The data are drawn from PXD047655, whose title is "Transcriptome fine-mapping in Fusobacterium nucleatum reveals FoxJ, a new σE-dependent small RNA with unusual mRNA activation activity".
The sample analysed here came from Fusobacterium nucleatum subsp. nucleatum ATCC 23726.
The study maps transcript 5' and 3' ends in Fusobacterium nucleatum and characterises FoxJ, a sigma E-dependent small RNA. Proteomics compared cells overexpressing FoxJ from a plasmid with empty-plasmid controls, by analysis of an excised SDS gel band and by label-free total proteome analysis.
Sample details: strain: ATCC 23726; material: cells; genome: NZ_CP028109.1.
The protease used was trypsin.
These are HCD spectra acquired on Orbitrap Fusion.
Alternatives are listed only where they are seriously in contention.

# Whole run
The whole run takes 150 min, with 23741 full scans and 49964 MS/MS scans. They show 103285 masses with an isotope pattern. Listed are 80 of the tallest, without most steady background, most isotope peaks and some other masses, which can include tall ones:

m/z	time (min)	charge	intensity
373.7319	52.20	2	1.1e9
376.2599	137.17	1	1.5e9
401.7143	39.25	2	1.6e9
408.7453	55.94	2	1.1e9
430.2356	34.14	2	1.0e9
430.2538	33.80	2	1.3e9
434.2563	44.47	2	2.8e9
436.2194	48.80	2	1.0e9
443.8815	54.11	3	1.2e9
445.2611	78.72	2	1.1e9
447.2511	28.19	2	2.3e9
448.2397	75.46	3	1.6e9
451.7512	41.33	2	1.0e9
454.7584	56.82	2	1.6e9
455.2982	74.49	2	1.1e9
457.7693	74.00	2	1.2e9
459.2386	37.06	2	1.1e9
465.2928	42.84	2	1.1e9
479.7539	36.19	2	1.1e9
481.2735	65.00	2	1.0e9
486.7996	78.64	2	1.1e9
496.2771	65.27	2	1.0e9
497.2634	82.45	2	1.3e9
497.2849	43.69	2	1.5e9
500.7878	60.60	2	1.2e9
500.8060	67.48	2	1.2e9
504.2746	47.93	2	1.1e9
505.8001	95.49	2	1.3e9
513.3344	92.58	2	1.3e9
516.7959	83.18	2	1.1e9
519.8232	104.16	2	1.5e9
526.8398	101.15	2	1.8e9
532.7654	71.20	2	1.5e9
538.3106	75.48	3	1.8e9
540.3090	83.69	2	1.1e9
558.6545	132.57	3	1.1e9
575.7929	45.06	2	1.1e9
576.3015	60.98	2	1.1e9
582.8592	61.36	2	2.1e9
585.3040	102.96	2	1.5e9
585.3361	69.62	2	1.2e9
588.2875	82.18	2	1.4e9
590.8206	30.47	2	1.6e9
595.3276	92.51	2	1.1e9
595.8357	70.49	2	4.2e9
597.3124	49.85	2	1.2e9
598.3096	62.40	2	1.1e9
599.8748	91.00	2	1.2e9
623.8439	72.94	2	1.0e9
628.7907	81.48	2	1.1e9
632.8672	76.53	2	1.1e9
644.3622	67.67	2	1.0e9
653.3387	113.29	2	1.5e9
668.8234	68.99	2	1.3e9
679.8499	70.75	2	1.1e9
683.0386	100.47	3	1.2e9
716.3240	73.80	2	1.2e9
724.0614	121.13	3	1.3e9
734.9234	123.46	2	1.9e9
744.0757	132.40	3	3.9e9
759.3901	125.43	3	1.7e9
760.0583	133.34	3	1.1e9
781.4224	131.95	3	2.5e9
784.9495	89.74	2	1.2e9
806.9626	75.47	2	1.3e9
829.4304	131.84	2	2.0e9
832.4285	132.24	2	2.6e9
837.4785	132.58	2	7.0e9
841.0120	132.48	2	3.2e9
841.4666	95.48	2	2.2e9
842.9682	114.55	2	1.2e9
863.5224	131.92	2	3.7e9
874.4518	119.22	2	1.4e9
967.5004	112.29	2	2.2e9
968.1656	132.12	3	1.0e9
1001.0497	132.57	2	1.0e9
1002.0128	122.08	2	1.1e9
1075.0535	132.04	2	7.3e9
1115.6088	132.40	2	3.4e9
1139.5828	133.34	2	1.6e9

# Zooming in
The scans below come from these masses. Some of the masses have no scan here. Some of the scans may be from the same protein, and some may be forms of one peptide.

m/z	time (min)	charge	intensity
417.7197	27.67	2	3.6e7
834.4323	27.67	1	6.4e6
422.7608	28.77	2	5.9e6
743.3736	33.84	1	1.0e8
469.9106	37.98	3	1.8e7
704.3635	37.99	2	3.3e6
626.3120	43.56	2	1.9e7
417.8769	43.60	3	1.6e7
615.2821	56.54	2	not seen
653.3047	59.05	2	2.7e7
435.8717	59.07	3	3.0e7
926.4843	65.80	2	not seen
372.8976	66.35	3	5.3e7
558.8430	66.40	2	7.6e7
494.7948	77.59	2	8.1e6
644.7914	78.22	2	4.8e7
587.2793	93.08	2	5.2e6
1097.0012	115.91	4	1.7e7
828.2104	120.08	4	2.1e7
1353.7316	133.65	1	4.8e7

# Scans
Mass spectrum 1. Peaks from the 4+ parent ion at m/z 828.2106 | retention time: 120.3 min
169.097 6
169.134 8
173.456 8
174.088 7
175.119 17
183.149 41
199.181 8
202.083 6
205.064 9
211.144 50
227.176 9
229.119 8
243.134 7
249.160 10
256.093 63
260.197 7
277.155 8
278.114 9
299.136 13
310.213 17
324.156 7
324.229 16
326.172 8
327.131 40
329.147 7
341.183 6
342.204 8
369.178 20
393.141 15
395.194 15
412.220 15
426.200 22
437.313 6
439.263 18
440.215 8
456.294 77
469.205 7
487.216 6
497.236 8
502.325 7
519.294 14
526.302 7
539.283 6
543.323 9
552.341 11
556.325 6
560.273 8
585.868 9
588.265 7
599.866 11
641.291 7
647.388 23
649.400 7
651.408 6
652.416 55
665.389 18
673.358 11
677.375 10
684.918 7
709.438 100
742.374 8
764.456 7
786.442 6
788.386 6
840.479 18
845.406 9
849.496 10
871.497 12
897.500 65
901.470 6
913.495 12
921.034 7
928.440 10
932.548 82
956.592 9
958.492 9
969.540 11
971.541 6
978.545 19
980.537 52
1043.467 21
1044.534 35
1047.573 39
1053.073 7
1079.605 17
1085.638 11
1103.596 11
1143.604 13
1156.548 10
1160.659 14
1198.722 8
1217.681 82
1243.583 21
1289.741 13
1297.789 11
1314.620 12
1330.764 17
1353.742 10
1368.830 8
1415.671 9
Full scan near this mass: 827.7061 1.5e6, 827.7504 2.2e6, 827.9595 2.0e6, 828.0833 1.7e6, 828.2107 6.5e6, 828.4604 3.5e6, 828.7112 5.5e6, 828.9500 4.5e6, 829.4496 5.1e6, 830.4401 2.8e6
Marked peaks: none made
Hits: none found
Several fragments fit a peptide of similar m/z: KYNLKPLVEIVATGTGGVDPLVMGM(ox)GPVPAIR, 4+, precursor 827.96. Ions: y1 175.119, y4 456.294, b4 519.294, b5 647.388, y6 652.416, y7 709.438, y9 913.495, b8 956.592, y10 1044.534, b9 1085.638, y11 1143.604, b10 1198.722, b11 1297.789, y13 1353.742, b12 1368.830

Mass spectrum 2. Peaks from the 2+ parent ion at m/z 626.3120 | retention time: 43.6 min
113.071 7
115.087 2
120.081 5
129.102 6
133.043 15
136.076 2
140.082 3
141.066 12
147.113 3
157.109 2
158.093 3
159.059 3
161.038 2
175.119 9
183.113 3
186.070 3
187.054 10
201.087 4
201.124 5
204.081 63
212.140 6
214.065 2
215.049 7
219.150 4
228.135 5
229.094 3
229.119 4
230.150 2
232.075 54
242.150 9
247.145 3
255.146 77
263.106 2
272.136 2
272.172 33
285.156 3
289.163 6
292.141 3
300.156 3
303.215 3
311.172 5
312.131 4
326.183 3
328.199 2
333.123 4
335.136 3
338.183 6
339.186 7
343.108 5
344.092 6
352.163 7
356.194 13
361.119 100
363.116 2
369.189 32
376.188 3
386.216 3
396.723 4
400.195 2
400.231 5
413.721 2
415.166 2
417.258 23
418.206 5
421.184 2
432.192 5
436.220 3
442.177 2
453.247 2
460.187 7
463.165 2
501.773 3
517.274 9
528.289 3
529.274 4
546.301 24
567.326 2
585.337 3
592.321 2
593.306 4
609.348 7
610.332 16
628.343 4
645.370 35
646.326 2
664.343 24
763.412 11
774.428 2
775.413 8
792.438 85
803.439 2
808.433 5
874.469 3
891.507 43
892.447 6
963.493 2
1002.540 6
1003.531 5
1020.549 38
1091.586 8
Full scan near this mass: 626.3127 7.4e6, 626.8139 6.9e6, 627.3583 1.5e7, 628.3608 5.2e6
Marked peaks:
ion	m/z
Imm-F	120.081
y1-H2O	129.102
a1	133.043
y1	147.113
AE internal	201.087
EV-CO internal	201.124
a2	204.081
b2-H2O	214.065
VF-CO internal	219.150
EV internal	229.119
b2	232.075
VF internal	247.145
AEV internal	300.156
y2	303.215
a3	333.123
b3-H2O	343.108
b3	361.119
EVF internal	376.188
y6 2+	396.723
ENR internal	400.195
y3-NH3	400.231
y3	417.258
a4	432.192
b4-H2O	442.177
b4	460.187
y8-H2O 2+	501.773
y4-H2O	528.289
y4-NH3	529.274
y4	546.301
y5-NH3	628.343
y5	645.370
y6-H2O	774.428
y6-NH3	775.413
y6	792.438
y7	891.507
y8-H2O	1002.540
y8-NH3	1003.531
y8	1020.549
y9	1091.586
Hits:
#1 C(cam)AEVFVENRK 0.99

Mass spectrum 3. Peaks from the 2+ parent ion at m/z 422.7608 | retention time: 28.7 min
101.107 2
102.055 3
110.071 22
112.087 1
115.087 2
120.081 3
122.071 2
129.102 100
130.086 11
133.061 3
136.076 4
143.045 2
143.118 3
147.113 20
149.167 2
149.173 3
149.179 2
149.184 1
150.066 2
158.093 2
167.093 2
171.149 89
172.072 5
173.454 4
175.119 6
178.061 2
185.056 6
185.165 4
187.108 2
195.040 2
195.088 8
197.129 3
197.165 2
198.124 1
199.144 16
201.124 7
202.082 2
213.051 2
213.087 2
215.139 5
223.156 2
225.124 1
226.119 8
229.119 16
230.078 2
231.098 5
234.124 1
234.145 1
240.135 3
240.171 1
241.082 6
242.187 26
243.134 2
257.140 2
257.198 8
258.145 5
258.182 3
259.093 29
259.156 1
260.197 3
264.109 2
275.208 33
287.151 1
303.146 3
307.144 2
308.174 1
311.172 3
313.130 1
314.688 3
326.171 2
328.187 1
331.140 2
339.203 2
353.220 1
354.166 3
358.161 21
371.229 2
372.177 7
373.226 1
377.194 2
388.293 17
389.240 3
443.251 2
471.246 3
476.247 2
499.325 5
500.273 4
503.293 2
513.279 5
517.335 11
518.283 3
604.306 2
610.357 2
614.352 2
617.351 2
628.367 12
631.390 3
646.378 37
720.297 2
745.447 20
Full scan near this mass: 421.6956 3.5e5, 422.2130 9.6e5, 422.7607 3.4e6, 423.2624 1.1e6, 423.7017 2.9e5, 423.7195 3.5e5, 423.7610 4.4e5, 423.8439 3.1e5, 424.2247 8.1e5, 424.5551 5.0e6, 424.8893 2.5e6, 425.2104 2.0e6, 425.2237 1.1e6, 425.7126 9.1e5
Marked peaks:
ion	m/z
Imm-K	101.107
Imm-E	102.055
y1-H2O	129.102
y1-NH3	130.086
y1	147.113
a2	171.149
b2	199.144
y2-H2O	257.198
y2-NH3	258.182
y2	275.208
y5-H2O 2+	314.688
b3	328.187
ELK-H2O internal	353.220
EEL-H2O internal	354.166
VEE internal	358.161
ELK internal	371.229
EEL internal	372.177
y6 2+	373.226
y3	388.293
VEEL internal	471.246
y4-H2O	499.325
EELK internal	500.273
y4	517.335
y5-H2O	628.367
y5	646.378
y6	745.447
Hits:
#1 VVEELKK 0.99

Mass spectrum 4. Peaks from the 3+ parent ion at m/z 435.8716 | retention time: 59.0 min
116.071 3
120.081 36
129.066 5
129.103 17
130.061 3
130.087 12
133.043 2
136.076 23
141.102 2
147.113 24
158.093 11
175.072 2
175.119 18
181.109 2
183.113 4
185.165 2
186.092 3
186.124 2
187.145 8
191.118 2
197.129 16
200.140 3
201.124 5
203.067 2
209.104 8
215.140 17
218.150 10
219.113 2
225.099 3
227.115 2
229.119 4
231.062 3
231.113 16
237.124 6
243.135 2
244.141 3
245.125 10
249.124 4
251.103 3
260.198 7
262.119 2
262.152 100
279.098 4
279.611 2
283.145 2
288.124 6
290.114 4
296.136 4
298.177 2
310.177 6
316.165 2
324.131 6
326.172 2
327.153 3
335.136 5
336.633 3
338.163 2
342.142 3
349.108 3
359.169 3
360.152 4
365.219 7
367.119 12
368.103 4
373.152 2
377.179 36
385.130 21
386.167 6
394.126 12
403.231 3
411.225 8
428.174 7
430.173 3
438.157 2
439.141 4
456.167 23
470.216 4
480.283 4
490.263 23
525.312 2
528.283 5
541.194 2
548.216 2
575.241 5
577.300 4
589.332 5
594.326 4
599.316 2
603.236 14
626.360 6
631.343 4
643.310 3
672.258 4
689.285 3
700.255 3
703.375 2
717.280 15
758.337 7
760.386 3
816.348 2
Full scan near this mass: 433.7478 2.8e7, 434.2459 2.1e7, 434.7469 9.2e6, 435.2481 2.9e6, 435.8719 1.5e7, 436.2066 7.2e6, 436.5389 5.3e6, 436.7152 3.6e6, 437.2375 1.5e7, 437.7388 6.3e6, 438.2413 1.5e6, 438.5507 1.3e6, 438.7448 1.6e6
Marked peaks:
ion	m/z
Imm-F	120.081
a1	133.043
y1-NH3	158.093
DS-CO internal	175.072
y1	175.119
HA-CO internal	181.109
AF-CO internal	191.118
LD-CO internal	201.124
DS internal	203.067
HA internal	209.104
AF internal	219.113
SH internal	225.099
LD internal	229.119
y4-NH3 2+	237.124
y2-H2O	244.141
y2-NH3	245.125
FN internal	262.119
y2	262.152
SHA internal	296.136
y3-H2O	359.169
y3-NH3	360.152
b3-H2O	367.119
y3	377.179
b3	385.130
a4	428.174
b4-H2O	438.157
b4	456.167
HAFN internal	470.216
y4	490.263
a5	575.241
y5	589.332
b5	603.236
a6	689.285
b6-NH3	700.255
y6	703.375
b6	717.280
b7	816.348
Hits:
#1 C(cam)SHAFNVLDSR 0.99

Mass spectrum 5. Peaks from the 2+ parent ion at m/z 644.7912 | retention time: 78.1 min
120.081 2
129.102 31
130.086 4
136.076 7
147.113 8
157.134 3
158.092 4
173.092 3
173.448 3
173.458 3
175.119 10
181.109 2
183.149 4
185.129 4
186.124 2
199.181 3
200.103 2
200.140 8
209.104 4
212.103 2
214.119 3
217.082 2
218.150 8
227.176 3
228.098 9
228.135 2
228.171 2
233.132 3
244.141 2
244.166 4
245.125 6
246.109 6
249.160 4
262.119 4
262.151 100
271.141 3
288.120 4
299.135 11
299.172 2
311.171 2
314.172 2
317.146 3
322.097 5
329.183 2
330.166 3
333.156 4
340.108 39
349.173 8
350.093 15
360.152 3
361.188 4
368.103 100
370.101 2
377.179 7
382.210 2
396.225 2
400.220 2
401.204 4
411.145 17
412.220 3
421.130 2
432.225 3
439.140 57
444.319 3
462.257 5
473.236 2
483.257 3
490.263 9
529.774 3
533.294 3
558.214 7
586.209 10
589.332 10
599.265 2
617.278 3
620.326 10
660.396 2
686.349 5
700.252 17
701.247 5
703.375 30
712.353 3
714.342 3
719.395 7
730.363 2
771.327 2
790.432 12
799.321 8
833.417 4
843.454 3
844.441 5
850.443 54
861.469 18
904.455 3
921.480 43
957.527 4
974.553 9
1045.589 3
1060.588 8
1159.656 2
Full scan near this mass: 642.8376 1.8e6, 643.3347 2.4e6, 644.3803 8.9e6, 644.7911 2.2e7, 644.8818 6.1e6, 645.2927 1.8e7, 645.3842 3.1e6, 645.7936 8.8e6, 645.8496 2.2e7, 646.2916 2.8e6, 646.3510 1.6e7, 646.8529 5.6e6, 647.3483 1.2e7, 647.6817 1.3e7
Compared with scan 4, this peptide measures about 17.03 Da lighter. Recurring here: that scan's y1, y2, y3, y4, y5 and y6. Moved by the same mass: that scan's b3 to 368.103, b4 to 439.140, b5 to 586.209, b6 to 700.252, b7 to 799.321.
Marked peaks:
ion	m/z
Imm-F	120.081
y1-NH3	158.092
y1	175.119
HA-CO internal	181.109
NV-CO internal	186.124
HA internal	209.104
NV internal	214.119
y2-H2O	244.141
y2-NH3	245.125
FN internal	262.119
y2	262.151
AFN internal	333.156
a3	340.108
b3-H2O	350.093
y3-NH3	360.152
FNV internal	361.188
b3	368.103
y3	377.179
a4	411.145
b4-H2O	421.130
AFNV internal	432.225
b4	439.140
y4-NH3	473.236
y4	490.263
y9 2+	529.774
a5	558.214
b5	586.209
y5	589.332
y6-NH3	686.349
b6	700.252
y6	703.375
a7	771.327
b7	799.321
y7-NH3	833.417
y7	850.443
y8-NH3	904.455
y8	921.480
Hits:
#1 C(pyrocam)SHAFNVLDSR 0.75
#2 another sequence or form 0.25

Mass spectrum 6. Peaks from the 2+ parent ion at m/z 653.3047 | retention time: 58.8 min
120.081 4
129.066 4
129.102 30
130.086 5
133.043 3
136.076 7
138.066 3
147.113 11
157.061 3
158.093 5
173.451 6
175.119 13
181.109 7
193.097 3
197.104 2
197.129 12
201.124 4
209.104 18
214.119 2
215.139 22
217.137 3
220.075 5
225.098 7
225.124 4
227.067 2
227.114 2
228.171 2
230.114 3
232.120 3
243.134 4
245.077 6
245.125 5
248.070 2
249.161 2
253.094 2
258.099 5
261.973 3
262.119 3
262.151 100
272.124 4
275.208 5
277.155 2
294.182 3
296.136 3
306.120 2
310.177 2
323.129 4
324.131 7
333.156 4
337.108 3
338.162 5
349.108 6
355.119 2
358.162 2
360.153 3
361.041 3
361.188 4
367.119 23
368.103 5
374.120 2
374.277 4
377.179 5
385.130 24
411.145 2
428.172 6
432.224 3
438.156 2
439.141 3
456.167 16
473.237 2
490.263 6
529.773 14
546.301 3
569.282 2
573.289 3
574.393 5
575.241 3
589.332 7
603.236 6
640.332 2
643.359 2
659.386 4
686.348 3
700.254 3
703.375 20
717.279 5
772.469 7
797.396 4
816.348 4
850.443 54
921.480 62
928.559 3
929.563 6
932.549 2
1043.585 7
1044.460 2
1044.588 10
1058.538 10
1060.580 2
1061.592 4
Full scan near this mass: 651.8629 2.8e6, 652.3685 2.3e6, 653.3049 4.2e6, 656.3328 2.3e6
Same neutral mass as scan 4, in a different charge state and at about the same time. Recurring here: scan 4's b6, b7, y1, y2, y3, y4, y5 and y6.
Marked peaks:
ion	m/z
Imm-F	120.081
a1	133.043
y1-NH3	158.093
y1	175.119
HA-CO internal	181.109
SH-CO internal	197.104
HA internal	209.104
NV internal	214.119
a2	220.075
SH internal	225.098
y2-NH3	245.125
b2	248.070
FN internal	262.119
y2	262.151
SHA internal	296.136
AFN internal	333.156
y3-NH3	360.153
FNV internal	361.188
b3-H2O	367.119
y3	377.179
b3	385.130
a4	428.172
AFNV internal	432.224
b4-H2O	438.156
b4	456.167
y4-NH3	473.237
y4	490.263
y9 2+	529.773
y10 2+	573.289
a5	575.241
y5	589.332
b5	603.236
y6-NH3	686.348
b6-NH3	700.254
y6	703.375
b6	717.279
b7	816.348
y7	850.443
y8	921.480
b9	1044.460
y9	1058.538
Hits:
#1 C(cam)SHAFNVLDSR 0.99

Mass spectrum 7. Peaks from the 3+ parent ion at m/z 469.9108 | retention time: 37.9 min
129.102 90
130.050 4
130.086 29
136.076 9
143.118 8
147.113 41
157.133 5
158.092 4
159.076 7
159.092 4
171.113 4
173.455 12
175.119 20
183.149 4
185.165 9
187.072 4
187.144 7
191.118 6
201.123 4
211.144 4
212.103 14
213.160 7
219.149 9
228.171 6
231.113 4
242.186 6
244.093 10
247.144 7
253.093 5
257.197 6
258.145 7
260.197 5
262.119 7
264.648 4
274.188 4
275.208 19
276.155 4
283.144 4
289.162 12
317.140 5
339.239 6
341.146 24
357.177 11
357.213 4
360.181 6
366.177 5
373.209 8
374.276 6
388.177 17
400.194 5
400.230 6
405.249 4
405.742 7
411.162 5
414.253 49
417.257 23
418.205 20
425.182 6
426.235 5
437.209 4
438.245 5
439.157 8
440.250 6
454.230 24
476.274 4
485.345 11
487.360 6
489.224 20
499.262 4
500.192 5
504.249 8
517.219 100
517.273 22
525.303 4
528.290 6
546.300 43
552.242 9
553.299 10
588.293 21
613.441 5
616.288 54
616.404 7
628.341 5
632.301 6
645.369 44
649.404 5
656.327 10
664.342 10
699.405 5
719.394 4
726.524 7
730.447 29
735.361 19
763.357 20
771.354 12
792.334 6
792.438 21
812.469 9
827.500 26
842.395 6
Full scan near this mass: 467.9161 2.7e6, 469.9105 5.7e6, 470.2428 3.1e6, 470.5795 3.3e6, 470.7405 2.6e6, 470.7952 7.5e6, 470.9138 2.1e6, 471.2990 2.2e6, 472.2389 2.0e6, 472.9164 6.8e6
Against scan 2, this peptide measures about 156.10 Da heavier. Recurring here: scan 2's y1, y3, y4, y5 and y6. Shifted by that mass: that scan's b2 to 388.177 (b3 here), b3 to 517.219 (b4 here), b4 to 616.288 (b5 here).
Marked peaks:
ion	m/z
y1-H2O	129.102
y1-NH3	130.086
y1	147.113
y4-H2O 2+	264.648
b2	317.140
a3	360.181
b3	388.177
ENR internal	400.194
y3-NH3	400.230
y3	417.257
a4	489.224
VENR internal	499.262
b4-NH3	500.192
b4	517.219
y4-H2O	528.290
y4	546.300
a5	588.293
b5	616.288
y5-NH3	628.341
y5	645.369
a6	735.361
b6	763.357
y6	792.438
Hits:
#1 RC(cam)AEVFVENRK 0.99
Probably mixed in: IPNEIVKK, 2+, precursor 470.80. Ions: b2 211.144, y2 275.208, y3 374.276, b4 454.230, y4 487.360, y5 616.404, y6 730.447, y7 827.500

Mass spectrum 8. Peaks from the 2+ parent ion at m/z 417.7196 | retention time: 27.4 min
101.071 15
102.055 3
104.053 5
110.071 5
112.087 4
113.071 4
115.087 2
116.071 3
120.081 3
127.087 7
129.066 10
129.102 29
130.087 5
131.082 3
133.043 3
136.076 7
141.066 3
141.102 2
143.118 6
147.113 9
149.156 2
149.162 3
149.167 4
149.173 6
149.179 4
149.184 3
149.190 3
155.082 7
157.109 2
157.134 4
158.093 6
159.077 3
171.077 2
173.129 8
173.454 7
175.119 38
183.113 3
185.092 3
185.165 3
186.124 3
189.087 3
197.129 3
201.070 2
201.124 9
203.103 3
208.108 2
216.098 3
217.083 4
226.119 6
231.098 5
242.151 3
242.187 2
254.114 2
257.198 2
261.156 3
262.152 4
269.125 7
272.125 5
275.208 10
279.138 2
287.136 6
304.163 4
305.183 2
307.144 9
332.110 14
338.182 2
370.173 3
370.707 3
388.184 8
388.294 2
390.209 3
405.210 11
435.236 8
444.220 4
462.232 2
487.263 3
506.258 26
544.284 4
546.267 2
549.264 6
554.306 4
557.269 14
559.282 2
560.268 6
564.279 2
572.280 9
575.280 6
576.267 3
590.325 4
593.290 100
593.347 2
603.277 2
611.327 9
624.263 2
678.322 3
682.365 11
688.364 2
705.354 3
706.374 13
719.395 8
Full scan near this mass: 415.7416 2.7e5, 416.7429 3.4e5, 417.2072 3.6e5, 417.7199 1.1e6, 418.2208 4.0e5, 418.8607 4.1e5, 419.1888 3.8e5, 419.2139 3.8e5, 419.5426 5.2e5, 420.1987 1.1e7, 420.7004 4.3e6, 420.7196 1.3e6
Marked peaks:
ion	m/z
a2	101.071
Imm-E	102.055
Imm-R-NH3	112.087
b2	129.066
y1-H2O	157.109
y1-NH3	158.093
y1	175.119
b3	242.151
y2-NH3	287.136
y2	304.163
y3-NH3	388.184
y3	405.210
y4	506.258
y5-H2O	575.280
y5-NH3	576.267
y5	593.290
y6-H2O	688.364
y6	706.374
Hits:
#1 GAISTTER 0.99

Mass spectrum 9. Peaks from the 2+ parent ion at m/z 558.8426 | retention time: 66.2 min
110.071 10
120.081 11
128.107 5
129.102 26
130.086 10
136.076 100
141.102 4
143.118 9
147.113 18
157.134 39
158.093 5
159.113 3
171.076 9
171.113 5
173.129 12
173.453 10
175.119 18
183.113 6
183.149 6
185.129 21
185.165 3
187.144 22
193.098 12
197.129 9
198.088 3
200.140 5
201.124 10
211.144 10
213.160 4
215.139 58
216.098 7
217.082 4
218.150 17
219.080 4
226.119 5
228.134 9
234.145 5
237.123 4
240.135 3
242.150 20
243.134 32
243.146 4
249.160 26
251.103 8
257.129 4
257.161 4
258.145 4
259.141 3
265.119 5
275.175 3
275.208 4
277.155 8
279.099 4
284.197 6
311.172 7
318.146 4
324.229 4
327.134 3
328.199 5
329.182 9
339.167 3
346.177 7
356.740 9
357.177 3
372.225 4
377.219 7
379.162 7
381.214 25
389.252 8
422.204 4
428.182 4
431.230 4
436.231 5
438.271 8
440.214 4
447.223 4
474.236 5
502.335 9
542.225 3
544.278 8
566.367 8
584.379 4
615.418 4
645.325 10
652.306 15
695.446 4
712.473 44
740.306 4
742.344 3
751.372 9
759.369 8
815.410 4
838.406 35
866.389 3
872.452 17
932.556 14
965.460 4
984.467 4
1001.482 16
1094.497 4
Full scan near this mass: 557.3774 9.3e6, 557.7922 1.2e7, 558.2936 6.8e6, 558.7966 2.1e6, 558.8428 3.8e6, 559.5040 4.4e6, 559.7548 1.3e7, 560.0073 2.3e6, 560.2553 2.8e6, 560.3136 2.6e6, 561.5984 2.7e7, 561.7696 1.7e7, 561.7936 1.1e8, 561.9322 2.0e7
Marked peaks:
ion	m/z
y1-H2O	129.102
y1-NH3	130.086
Imm-Y	136.076
y1	147.113
a2	157.134
b2	185.129
b3	242.150
y2	275.208
GYP internal	318.146
PLL internal	324.229
y6 2+	356.740
y3-NH3	372.225
y3	389.252
LGYP internal	431.230
y7 2+	438.271
y4	502.335
PLLNK internal	566.367
y5	615.418
y6-NH3	695.446
y6	712.473
y8	932.556
Hits:
#1 ALGYPLLNKK 0.99
Probably mixed in: IELNTYYAK, 2+, precursor 557.79. Ions: y2 218.150, b2 243.134, y3 381.214, y4 544.278, y5 645.325, y6 759.369, y7 872.452

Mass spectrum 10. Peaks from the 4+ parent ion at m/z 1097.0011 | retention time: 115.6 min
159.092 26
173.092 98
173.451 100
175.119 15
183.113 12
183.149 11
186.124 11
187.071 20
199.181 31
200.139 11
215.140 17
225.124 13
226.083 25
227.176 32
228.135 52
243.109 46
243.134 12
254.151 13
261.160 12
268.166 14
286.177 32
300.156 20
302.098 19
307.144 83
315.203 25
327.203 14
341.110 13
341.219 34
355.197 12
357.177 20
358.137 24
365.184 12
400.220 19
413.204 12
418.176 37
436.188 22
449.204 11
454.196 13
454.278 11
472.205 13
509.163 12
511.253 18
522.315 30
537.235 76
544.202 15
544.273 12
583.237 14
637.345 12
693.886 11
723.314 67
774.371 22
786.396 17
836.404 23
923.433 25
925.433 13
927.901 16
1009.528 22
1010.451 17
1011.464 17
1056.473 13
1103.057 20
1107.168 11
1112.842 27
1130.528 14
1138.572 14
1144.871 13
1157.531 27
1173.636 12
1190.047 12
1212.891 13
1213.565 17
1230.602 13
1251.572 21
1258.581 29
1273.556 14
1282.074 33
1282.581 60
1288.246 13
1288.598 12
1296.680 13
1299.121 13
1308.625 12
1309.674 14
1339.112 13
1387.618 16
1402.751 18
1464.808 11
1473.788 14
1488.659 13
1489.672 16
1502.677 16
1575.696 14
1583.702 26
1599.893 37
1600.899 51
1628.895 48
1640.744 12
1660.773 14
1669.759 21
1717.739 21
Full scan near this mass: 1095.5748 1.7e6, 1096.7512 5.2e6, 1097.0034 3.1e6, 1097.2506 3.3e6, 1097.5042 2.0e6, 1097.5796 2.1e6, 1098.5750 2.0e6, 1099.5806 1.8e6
Marked peaks: none made
Hits: unidentified

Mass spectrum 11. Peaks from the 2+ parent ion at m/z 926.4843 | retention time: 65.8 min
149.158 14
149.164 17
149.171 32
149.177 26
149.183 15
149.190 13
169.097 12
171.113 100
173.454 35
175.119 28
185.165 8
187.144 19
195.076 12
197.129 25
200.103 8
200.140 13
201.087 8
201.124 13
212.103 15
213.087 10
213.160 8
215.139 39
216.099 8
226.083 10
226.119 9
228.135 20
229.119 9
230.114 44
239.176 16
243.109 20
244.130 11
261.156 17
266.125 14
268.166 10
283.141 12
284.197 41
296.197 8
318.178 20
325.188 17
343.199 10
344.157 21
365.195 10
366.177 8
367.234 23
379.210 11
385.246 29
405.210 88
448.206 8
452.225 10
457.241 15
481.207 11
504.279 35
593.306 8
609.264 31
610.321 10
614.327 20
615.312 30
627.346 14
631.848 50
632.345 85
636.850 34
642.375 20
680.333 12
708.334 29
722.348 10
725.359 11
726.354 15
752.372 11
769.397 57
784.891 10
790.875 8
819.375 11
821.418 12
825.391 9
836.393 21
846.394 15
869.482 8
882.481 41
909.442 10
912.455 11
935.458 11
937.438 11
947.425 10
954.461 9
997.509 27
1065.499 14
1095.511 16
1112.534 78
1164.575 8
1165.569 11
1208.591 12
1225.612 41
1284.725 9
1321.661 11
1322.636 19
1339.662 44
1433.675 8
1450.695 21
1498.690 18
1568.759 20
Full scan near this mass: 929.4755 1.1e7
Marked peaks:
ion	m/z
b2	171.113
VI-CO internal	185.165
IT-CO internal	187.144
IT-H2O internal	197.129
NI-CO internal	200.140
ID-CO internal	201.124
TQ-H2O internal	212.103
VI internal	213.160
IT internal	215.139
NI internal	228.135
ID internal	229.119
TQ internal	230.114
QN internal	243.109
y2-NH3	244.130
y2	261.156
HQ internal	266.125
b3	284.197
y3	318.178
ITQ-H2O internal	325.188
ITQ internal	343.199
TQN internal	344.157
HQV internal	365.195
DLH internal	366.177
b4-H2O	367.234
LHQ internal	379.210
b4	385.246
y4	405.210
HQVS internal	452.225
ITQN internal	457.241
DDLH internal	481.207
y5	504.279
b6-NH3	610.321
y6-H2O	614.327
y6-NH3	615.312
b6	627.346
y13-H2O 2+	725.359
y7-NH3	752.372
y7	769.397
y14 2+	784.891
y8	882.481
y9	997.509
y10-NH3	1095.511
y10	1112.534
y11-NH3	1208.591
y11	1225.612
y12-H2O	1321.661
y12-NH3	1322.636
y12	1339.662
y13-NH3	1450.695
y14	1568.759
Hits:
#1 AVITQNIDDLHQVSGNK 0.99

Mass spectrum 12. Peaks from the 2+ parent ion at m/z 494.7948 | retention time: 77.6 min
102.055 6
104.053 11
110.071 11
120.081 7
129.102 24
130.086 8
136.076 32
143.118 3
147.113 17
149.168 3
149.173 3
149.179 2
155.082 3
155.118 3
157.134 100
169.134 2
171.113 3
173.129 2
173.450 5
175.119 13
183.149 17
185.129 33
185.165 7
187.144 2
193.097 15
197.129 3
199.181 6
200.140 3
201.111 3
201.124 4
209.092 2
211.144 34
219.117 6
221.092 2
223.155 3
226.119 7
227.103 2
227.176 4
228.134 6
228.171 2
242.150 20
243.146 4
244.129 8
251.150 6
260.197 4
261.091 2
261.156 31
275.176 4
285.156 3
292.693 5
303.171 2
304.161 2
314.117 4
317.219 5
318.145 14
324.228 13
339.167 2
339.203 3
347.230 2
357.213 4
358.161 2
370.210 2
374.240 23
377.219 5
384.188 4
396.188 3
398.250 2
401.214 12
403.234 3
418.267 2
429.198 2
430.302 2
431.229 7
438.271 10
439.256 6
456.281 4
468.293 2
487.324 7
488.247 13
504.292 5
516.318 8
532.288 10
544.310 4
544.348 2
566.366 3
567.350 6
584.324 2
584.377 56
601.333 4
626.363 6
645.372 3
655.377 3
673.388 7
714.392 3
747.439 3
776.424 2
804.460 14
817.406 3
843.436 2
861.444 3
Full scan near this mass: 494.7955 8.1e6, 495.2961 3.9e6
Relative to scan 9, this peptide measures about 128.10 Da lighter. Recurring here: that scan's b2, b3 and y1. Moved by the same mass, divided by the ion's charge: that scan's y3 to 261.156 (y2 here), y4 to 374.240 (y3 here), y5 to 487.324 (y4 here), y6 to 584.377 (y5 here), y6 2+ to 292.693 (y5 2+ here).
Marked peaks:
ion	m/z
y1-H2O	129.102
y1-NH3	130.086
Imm-Y	136.076
LG-CO internal	143.118
y1	147.113
a2	157.134
LG internal	171.113
PL-CO internal	183.149
b2	185.129
GY-CO internal	193.097
LL-CO internal	199.181
LN-CO internal	200.140
PL internal	211.144
GY internal	221.092
LL internal	227.176
LN internal	228.134
b3	242.150
y2-H2O	243.146
y2-NH3	244.129
y2	261.156
y5 2+	292.693
GYP internal	318.145
PLL internal	324.228
y3-NH3	357.213
y3	374.240
LGYP internal	431.229
PLLN internal	438.271
y4	487.324
y5-NH3	567.350
y5	584.377
y6	747.439
y7	804.460
Hits:
#1 ALGYPLLNK 0.99
Probably mixed in: EGLLHISEISPER, 3+, precursor 493.93. Ions: y1 175.119, y2 304.161, y3 401.214, y4 488.247, y5 601.333, y7 817.406

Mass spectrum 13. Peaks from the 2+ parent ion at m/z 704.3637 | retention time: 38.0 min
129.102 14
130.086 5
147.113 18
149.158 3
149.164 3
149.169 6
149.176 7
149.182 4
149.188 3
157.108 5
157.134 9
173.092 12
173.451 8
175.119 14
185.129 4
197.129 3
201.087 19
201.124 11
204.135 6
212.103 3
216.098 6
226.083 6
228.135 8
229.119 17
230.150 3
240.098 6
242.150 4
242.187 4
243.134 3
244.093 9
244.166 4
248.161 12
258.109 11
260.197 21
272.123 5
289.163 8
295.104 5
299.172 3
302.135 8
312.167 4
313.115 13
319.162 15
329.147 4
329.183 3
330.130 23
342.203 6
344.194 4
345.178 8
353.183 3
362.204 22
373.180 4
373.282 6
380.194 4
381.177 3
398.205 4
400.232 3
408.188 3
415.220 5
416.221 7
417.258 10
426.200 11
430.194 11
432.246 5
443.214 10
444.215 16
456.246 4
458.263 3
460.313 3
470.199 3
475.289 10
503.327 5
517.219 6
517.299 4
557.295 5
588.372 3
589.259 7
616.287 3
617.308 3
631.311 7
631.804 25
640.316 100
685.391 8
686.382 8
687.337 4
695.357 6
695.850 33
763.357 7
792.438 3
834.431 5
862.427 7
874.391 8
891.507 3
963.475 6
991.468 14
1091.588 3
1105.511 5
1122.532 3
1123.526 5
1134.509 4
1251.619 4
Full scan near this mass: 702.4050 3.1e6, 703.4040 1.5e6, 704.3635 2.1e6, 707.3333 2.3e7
The same neutral mass as scan 7, in a different charge state and at about the same time. Recurring here: scan 7's b4, b5, b6, y1, y3 and y6.
Marked peaks:
ion	m/z
y1-H2O	129.102
y1-NH3	130.086
y1	147.113
b6-H2O 2+	373.180
y3-NH3	400.232
y3	417.258
b4	517.219
b5	616.287
y10-H2O 2+	617.308
b10 2+	631.311
p-H2O 2+	695.357
p-NH3 2+	695.850
b6	763.357
y6	792.438
a7	834.431
b7	862.427
y7	891.507
a8	963.475
b8	991.468
y9	1091.588
b9	1105.511
y10	1251.619
Hits:
#1 RC(cam)AEVFVENRK 0.99

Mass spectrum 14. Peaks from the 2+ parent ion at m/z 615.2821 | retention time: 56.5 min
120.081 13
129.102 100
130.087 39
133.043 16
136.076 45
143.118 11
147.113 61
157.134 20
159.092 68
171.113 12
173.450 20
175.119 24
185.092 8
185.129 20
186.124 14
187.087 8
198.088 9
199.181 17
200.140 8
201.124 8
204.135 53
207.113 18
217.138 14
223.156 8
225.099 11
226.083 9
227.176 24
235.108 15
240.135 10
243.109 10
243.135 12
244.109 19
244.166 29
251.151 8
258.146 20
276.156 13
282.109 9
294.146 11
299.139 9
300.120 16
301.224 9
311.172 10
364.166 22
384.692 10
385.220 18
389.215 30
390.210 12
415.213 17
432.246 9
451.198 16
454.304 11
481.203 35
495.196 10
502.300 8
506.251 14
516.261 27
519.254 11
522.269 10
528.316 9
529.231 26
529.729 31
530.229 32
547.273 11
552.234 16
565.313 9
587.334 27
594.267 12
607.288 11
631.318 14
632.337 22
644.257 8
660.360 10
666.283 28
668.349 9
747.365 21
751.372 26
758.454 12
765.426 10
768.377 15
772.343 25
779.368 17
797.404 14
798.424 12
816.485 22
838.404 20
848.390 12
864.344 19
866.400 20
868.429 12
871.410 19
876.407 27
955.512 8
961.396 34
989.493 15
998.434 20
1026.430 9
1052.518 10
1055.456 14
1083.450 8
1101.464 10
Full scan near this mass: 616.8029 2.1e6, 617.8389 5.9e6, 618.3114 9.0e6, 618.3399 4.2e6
Marked peaks:
ion	m/z
y1-H2O	129.102
y1-NH3	130.087
Imm-C(cam)	133.043
Imm-Y	136.076
y1	147.113
Imm-W	159.092
y2-H2O	186.124
y2	204.135
y3	364.166
y4	451.198
b3	506.251
b4	666.283
a5	751.372
b5	779.368
a6	838.404
b6-H2O	848.390
b6	866.400
a7	998.434
b7	1026.430
a8	1055.456
b8	1083.450
Hits:
#1 RWYC(cam)LSC(cam)GK 0.99

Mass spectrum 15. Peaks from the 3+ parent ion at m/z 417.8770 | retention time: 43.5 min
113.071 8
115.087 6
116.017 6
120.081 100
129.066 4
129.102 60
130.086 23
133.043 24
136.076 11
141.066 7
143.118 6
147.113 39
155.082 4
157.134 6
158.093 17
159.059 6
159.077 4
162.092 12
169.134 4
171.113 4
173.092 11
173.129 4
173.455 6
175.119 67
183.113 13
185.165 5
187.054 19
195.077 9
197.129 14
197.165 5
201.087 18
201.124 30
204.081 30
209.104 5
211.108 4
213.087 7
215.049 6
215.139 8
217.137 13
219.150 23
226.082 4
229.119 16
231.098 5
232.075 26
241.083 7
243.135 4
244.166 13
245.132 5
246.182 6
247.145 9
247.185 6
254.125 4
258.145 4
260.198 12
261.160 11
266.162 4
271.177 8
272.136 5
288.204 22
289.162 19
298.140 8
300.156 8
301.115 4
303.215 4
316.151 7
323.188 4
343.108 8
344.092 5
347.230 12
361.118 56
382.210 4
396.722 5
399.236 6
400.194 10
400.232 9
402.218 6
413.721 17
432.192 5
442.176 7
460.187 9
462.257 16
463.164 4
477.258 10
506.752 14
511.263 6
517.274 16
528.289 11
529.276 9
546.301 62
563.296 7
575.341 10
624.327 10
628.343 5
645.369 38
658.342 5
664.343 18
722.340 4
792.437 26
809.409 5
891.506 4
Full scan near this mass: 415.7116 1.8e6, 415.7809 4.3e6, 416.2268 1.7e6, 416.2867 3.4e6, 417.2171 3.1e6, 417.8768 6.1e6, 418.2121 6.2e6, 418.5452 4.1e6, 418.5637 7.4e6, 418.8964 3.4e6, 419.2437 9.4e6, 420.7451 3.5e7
Same neutral mass as scan 2, at another charge and at about the same time. The peaks in common include scan 2's b4, y1, y2, y4, y5, y6, y6 2+ and y7.
Marked peaks:
ion	m/z
Imm-F	120.081
y1-H2O	129.102
y1-NH3	130.086
a1	133.043
y1	147.113
a2	204.081
b2	232.075
AEV internal	300.156
y2	303.215
y5 2+	323.188
b3-H2O	343.108
b3	361.118
y6 2+	396.722
ENR internal	400.194
y3-NH3	400.232
a4	432.192
b4-H2O	442.176
b4	460.187
y4-H2O	528.289
y4-NH3	529.276
y4	546.301
y5-NH3	628.343
y5	645.369
y6	792.437
y7	891.506
Hits:
#1 C(cam)AEVFVENRK 0.99

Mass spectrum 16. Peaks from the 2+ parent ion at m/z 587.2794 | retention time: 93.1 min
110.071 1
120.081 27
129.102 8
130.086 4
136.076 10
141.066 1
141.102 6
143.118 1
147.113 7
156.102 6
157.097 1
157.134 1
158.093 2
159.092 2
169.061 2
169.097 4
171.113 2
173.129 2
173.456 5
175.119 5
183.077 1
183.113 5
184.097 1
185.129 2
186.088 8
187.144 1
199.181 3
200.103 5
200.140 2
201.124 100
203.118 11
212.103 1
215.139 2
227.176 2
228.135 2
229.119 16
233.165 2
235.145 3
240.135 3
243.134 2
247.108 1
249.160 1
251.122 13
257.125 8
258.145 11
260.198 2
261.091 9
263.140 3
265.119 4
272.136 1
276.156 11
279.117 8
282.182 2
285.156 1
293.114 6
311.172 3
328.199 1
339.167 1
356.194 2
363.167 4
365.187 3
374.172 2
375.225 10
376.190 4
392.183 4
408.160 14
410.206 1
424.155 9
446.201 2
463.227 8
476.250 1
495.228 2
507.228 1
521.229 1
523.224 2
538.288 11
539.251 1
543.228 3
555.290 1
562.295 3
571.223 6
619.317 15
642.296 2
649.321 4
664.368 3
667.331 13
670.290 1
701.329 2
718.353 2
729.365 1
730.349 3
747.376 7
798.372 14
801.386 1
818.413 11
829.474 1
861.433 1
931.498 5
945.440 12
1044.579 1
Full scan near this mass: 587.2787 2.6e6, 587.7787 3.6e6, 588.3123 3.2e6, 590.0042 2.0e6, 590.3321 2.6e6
Marked peaks:
ion	m/z
Imm-F	120.081
y1-H2O	129.102
y1-NH3	130.086
Imm-Y	136.076
y1	147.113
a2	201.124
b2	229.119
YV-CO internal	235.145
FM-CO internal	251.122
y2-H2O	258.145
ME internal	261.091
YV internal	263.140
EY-CO internal	265.119
y2	276.156
FM internal	279.117
EY internal	293.114
EYV-H2O internal	374.172
y3	375.225
b3	376.190
EYV internal	392.183
FME internal	408.160
MEY internal	424.155
b4	507.228
EYVE internal	521.229
MEYV internal	523.224
y4	538.288
FMEY internal	571.223
y5-H2O	649.321
y5	667.331
y6	798.372
y7	945.440
Hits:
#1 DIFMEYVEK 0.99
Probably mixed in: ANAVAQYLIAQGVSSNR, 3+, precursor 587.98. Ions: y1 175.119, b2 186.088, b3 257.125, b4 356.194, y4 463.227, b6 555.290, y5 562.295, y6 619.317, b7 718.353, y7 747.376, y8 818.413, y9 931.498, y10 1044.579

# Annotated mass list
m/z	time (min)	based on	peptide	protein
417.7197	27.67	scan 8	GAISTTER	glyQ
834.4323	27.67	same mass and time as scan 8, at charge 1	GAISTTER	glyQ
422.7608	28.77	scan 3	VVEELKK	cobB
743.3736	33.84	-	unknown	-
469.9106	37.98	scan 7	RC(cam)AEVFVENRK	glyQ
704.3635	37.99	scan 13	RC(cam)AEVFVENRK	glyQ
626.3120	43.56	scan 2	C(cam)AEVFVENRK	glyQ
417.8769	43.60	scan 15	C(cam)AEVFVENRK	glyQ
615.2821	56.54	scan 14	RWYC(cam)LSC(cam)GK	cobB
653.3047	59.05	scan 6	C(cam)SHAFNVLDSR	glyQ
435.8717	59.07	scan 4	C(cam)SHAFNVLDSR	glyQ
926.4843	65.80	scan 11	AVITQNIDDLHQVSGNK	cobB
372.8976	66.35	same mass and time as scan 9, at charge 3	ALGYPLLNKK	glyQ
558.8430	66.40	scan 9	ALGYPLLNKK	glyQ
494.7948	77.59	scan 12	ALGYPLLNK	glyQ
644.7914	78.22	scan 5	C(pyrocam)SHAFNVLDSR (uncertain)	glyQ, if the peptide is right
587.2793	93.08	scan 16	DIFMEYVEK	cobB
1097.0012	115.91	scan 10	unknown	-
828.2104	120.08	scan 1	unknown	-
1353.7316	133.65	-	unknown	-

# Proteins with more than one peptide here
- Scans 2, 4, 6, 7, 8, 9, 12, 13 and 15: 6 peptides of Glycine--tRNA ligase alpha subunit (glyQ, Q8RH45). These scans cover residues 239-257 and 270-290 of its 290 residues. Scan 5 may belong here too.
- Scans 3, 11, 14 and 16: 4 peptides of NAD-dependent protein deacetylase (cobB, D5RD33). These scans cover residues 70-78, 105-121, 132-140 and 236-242 of its 252 residues.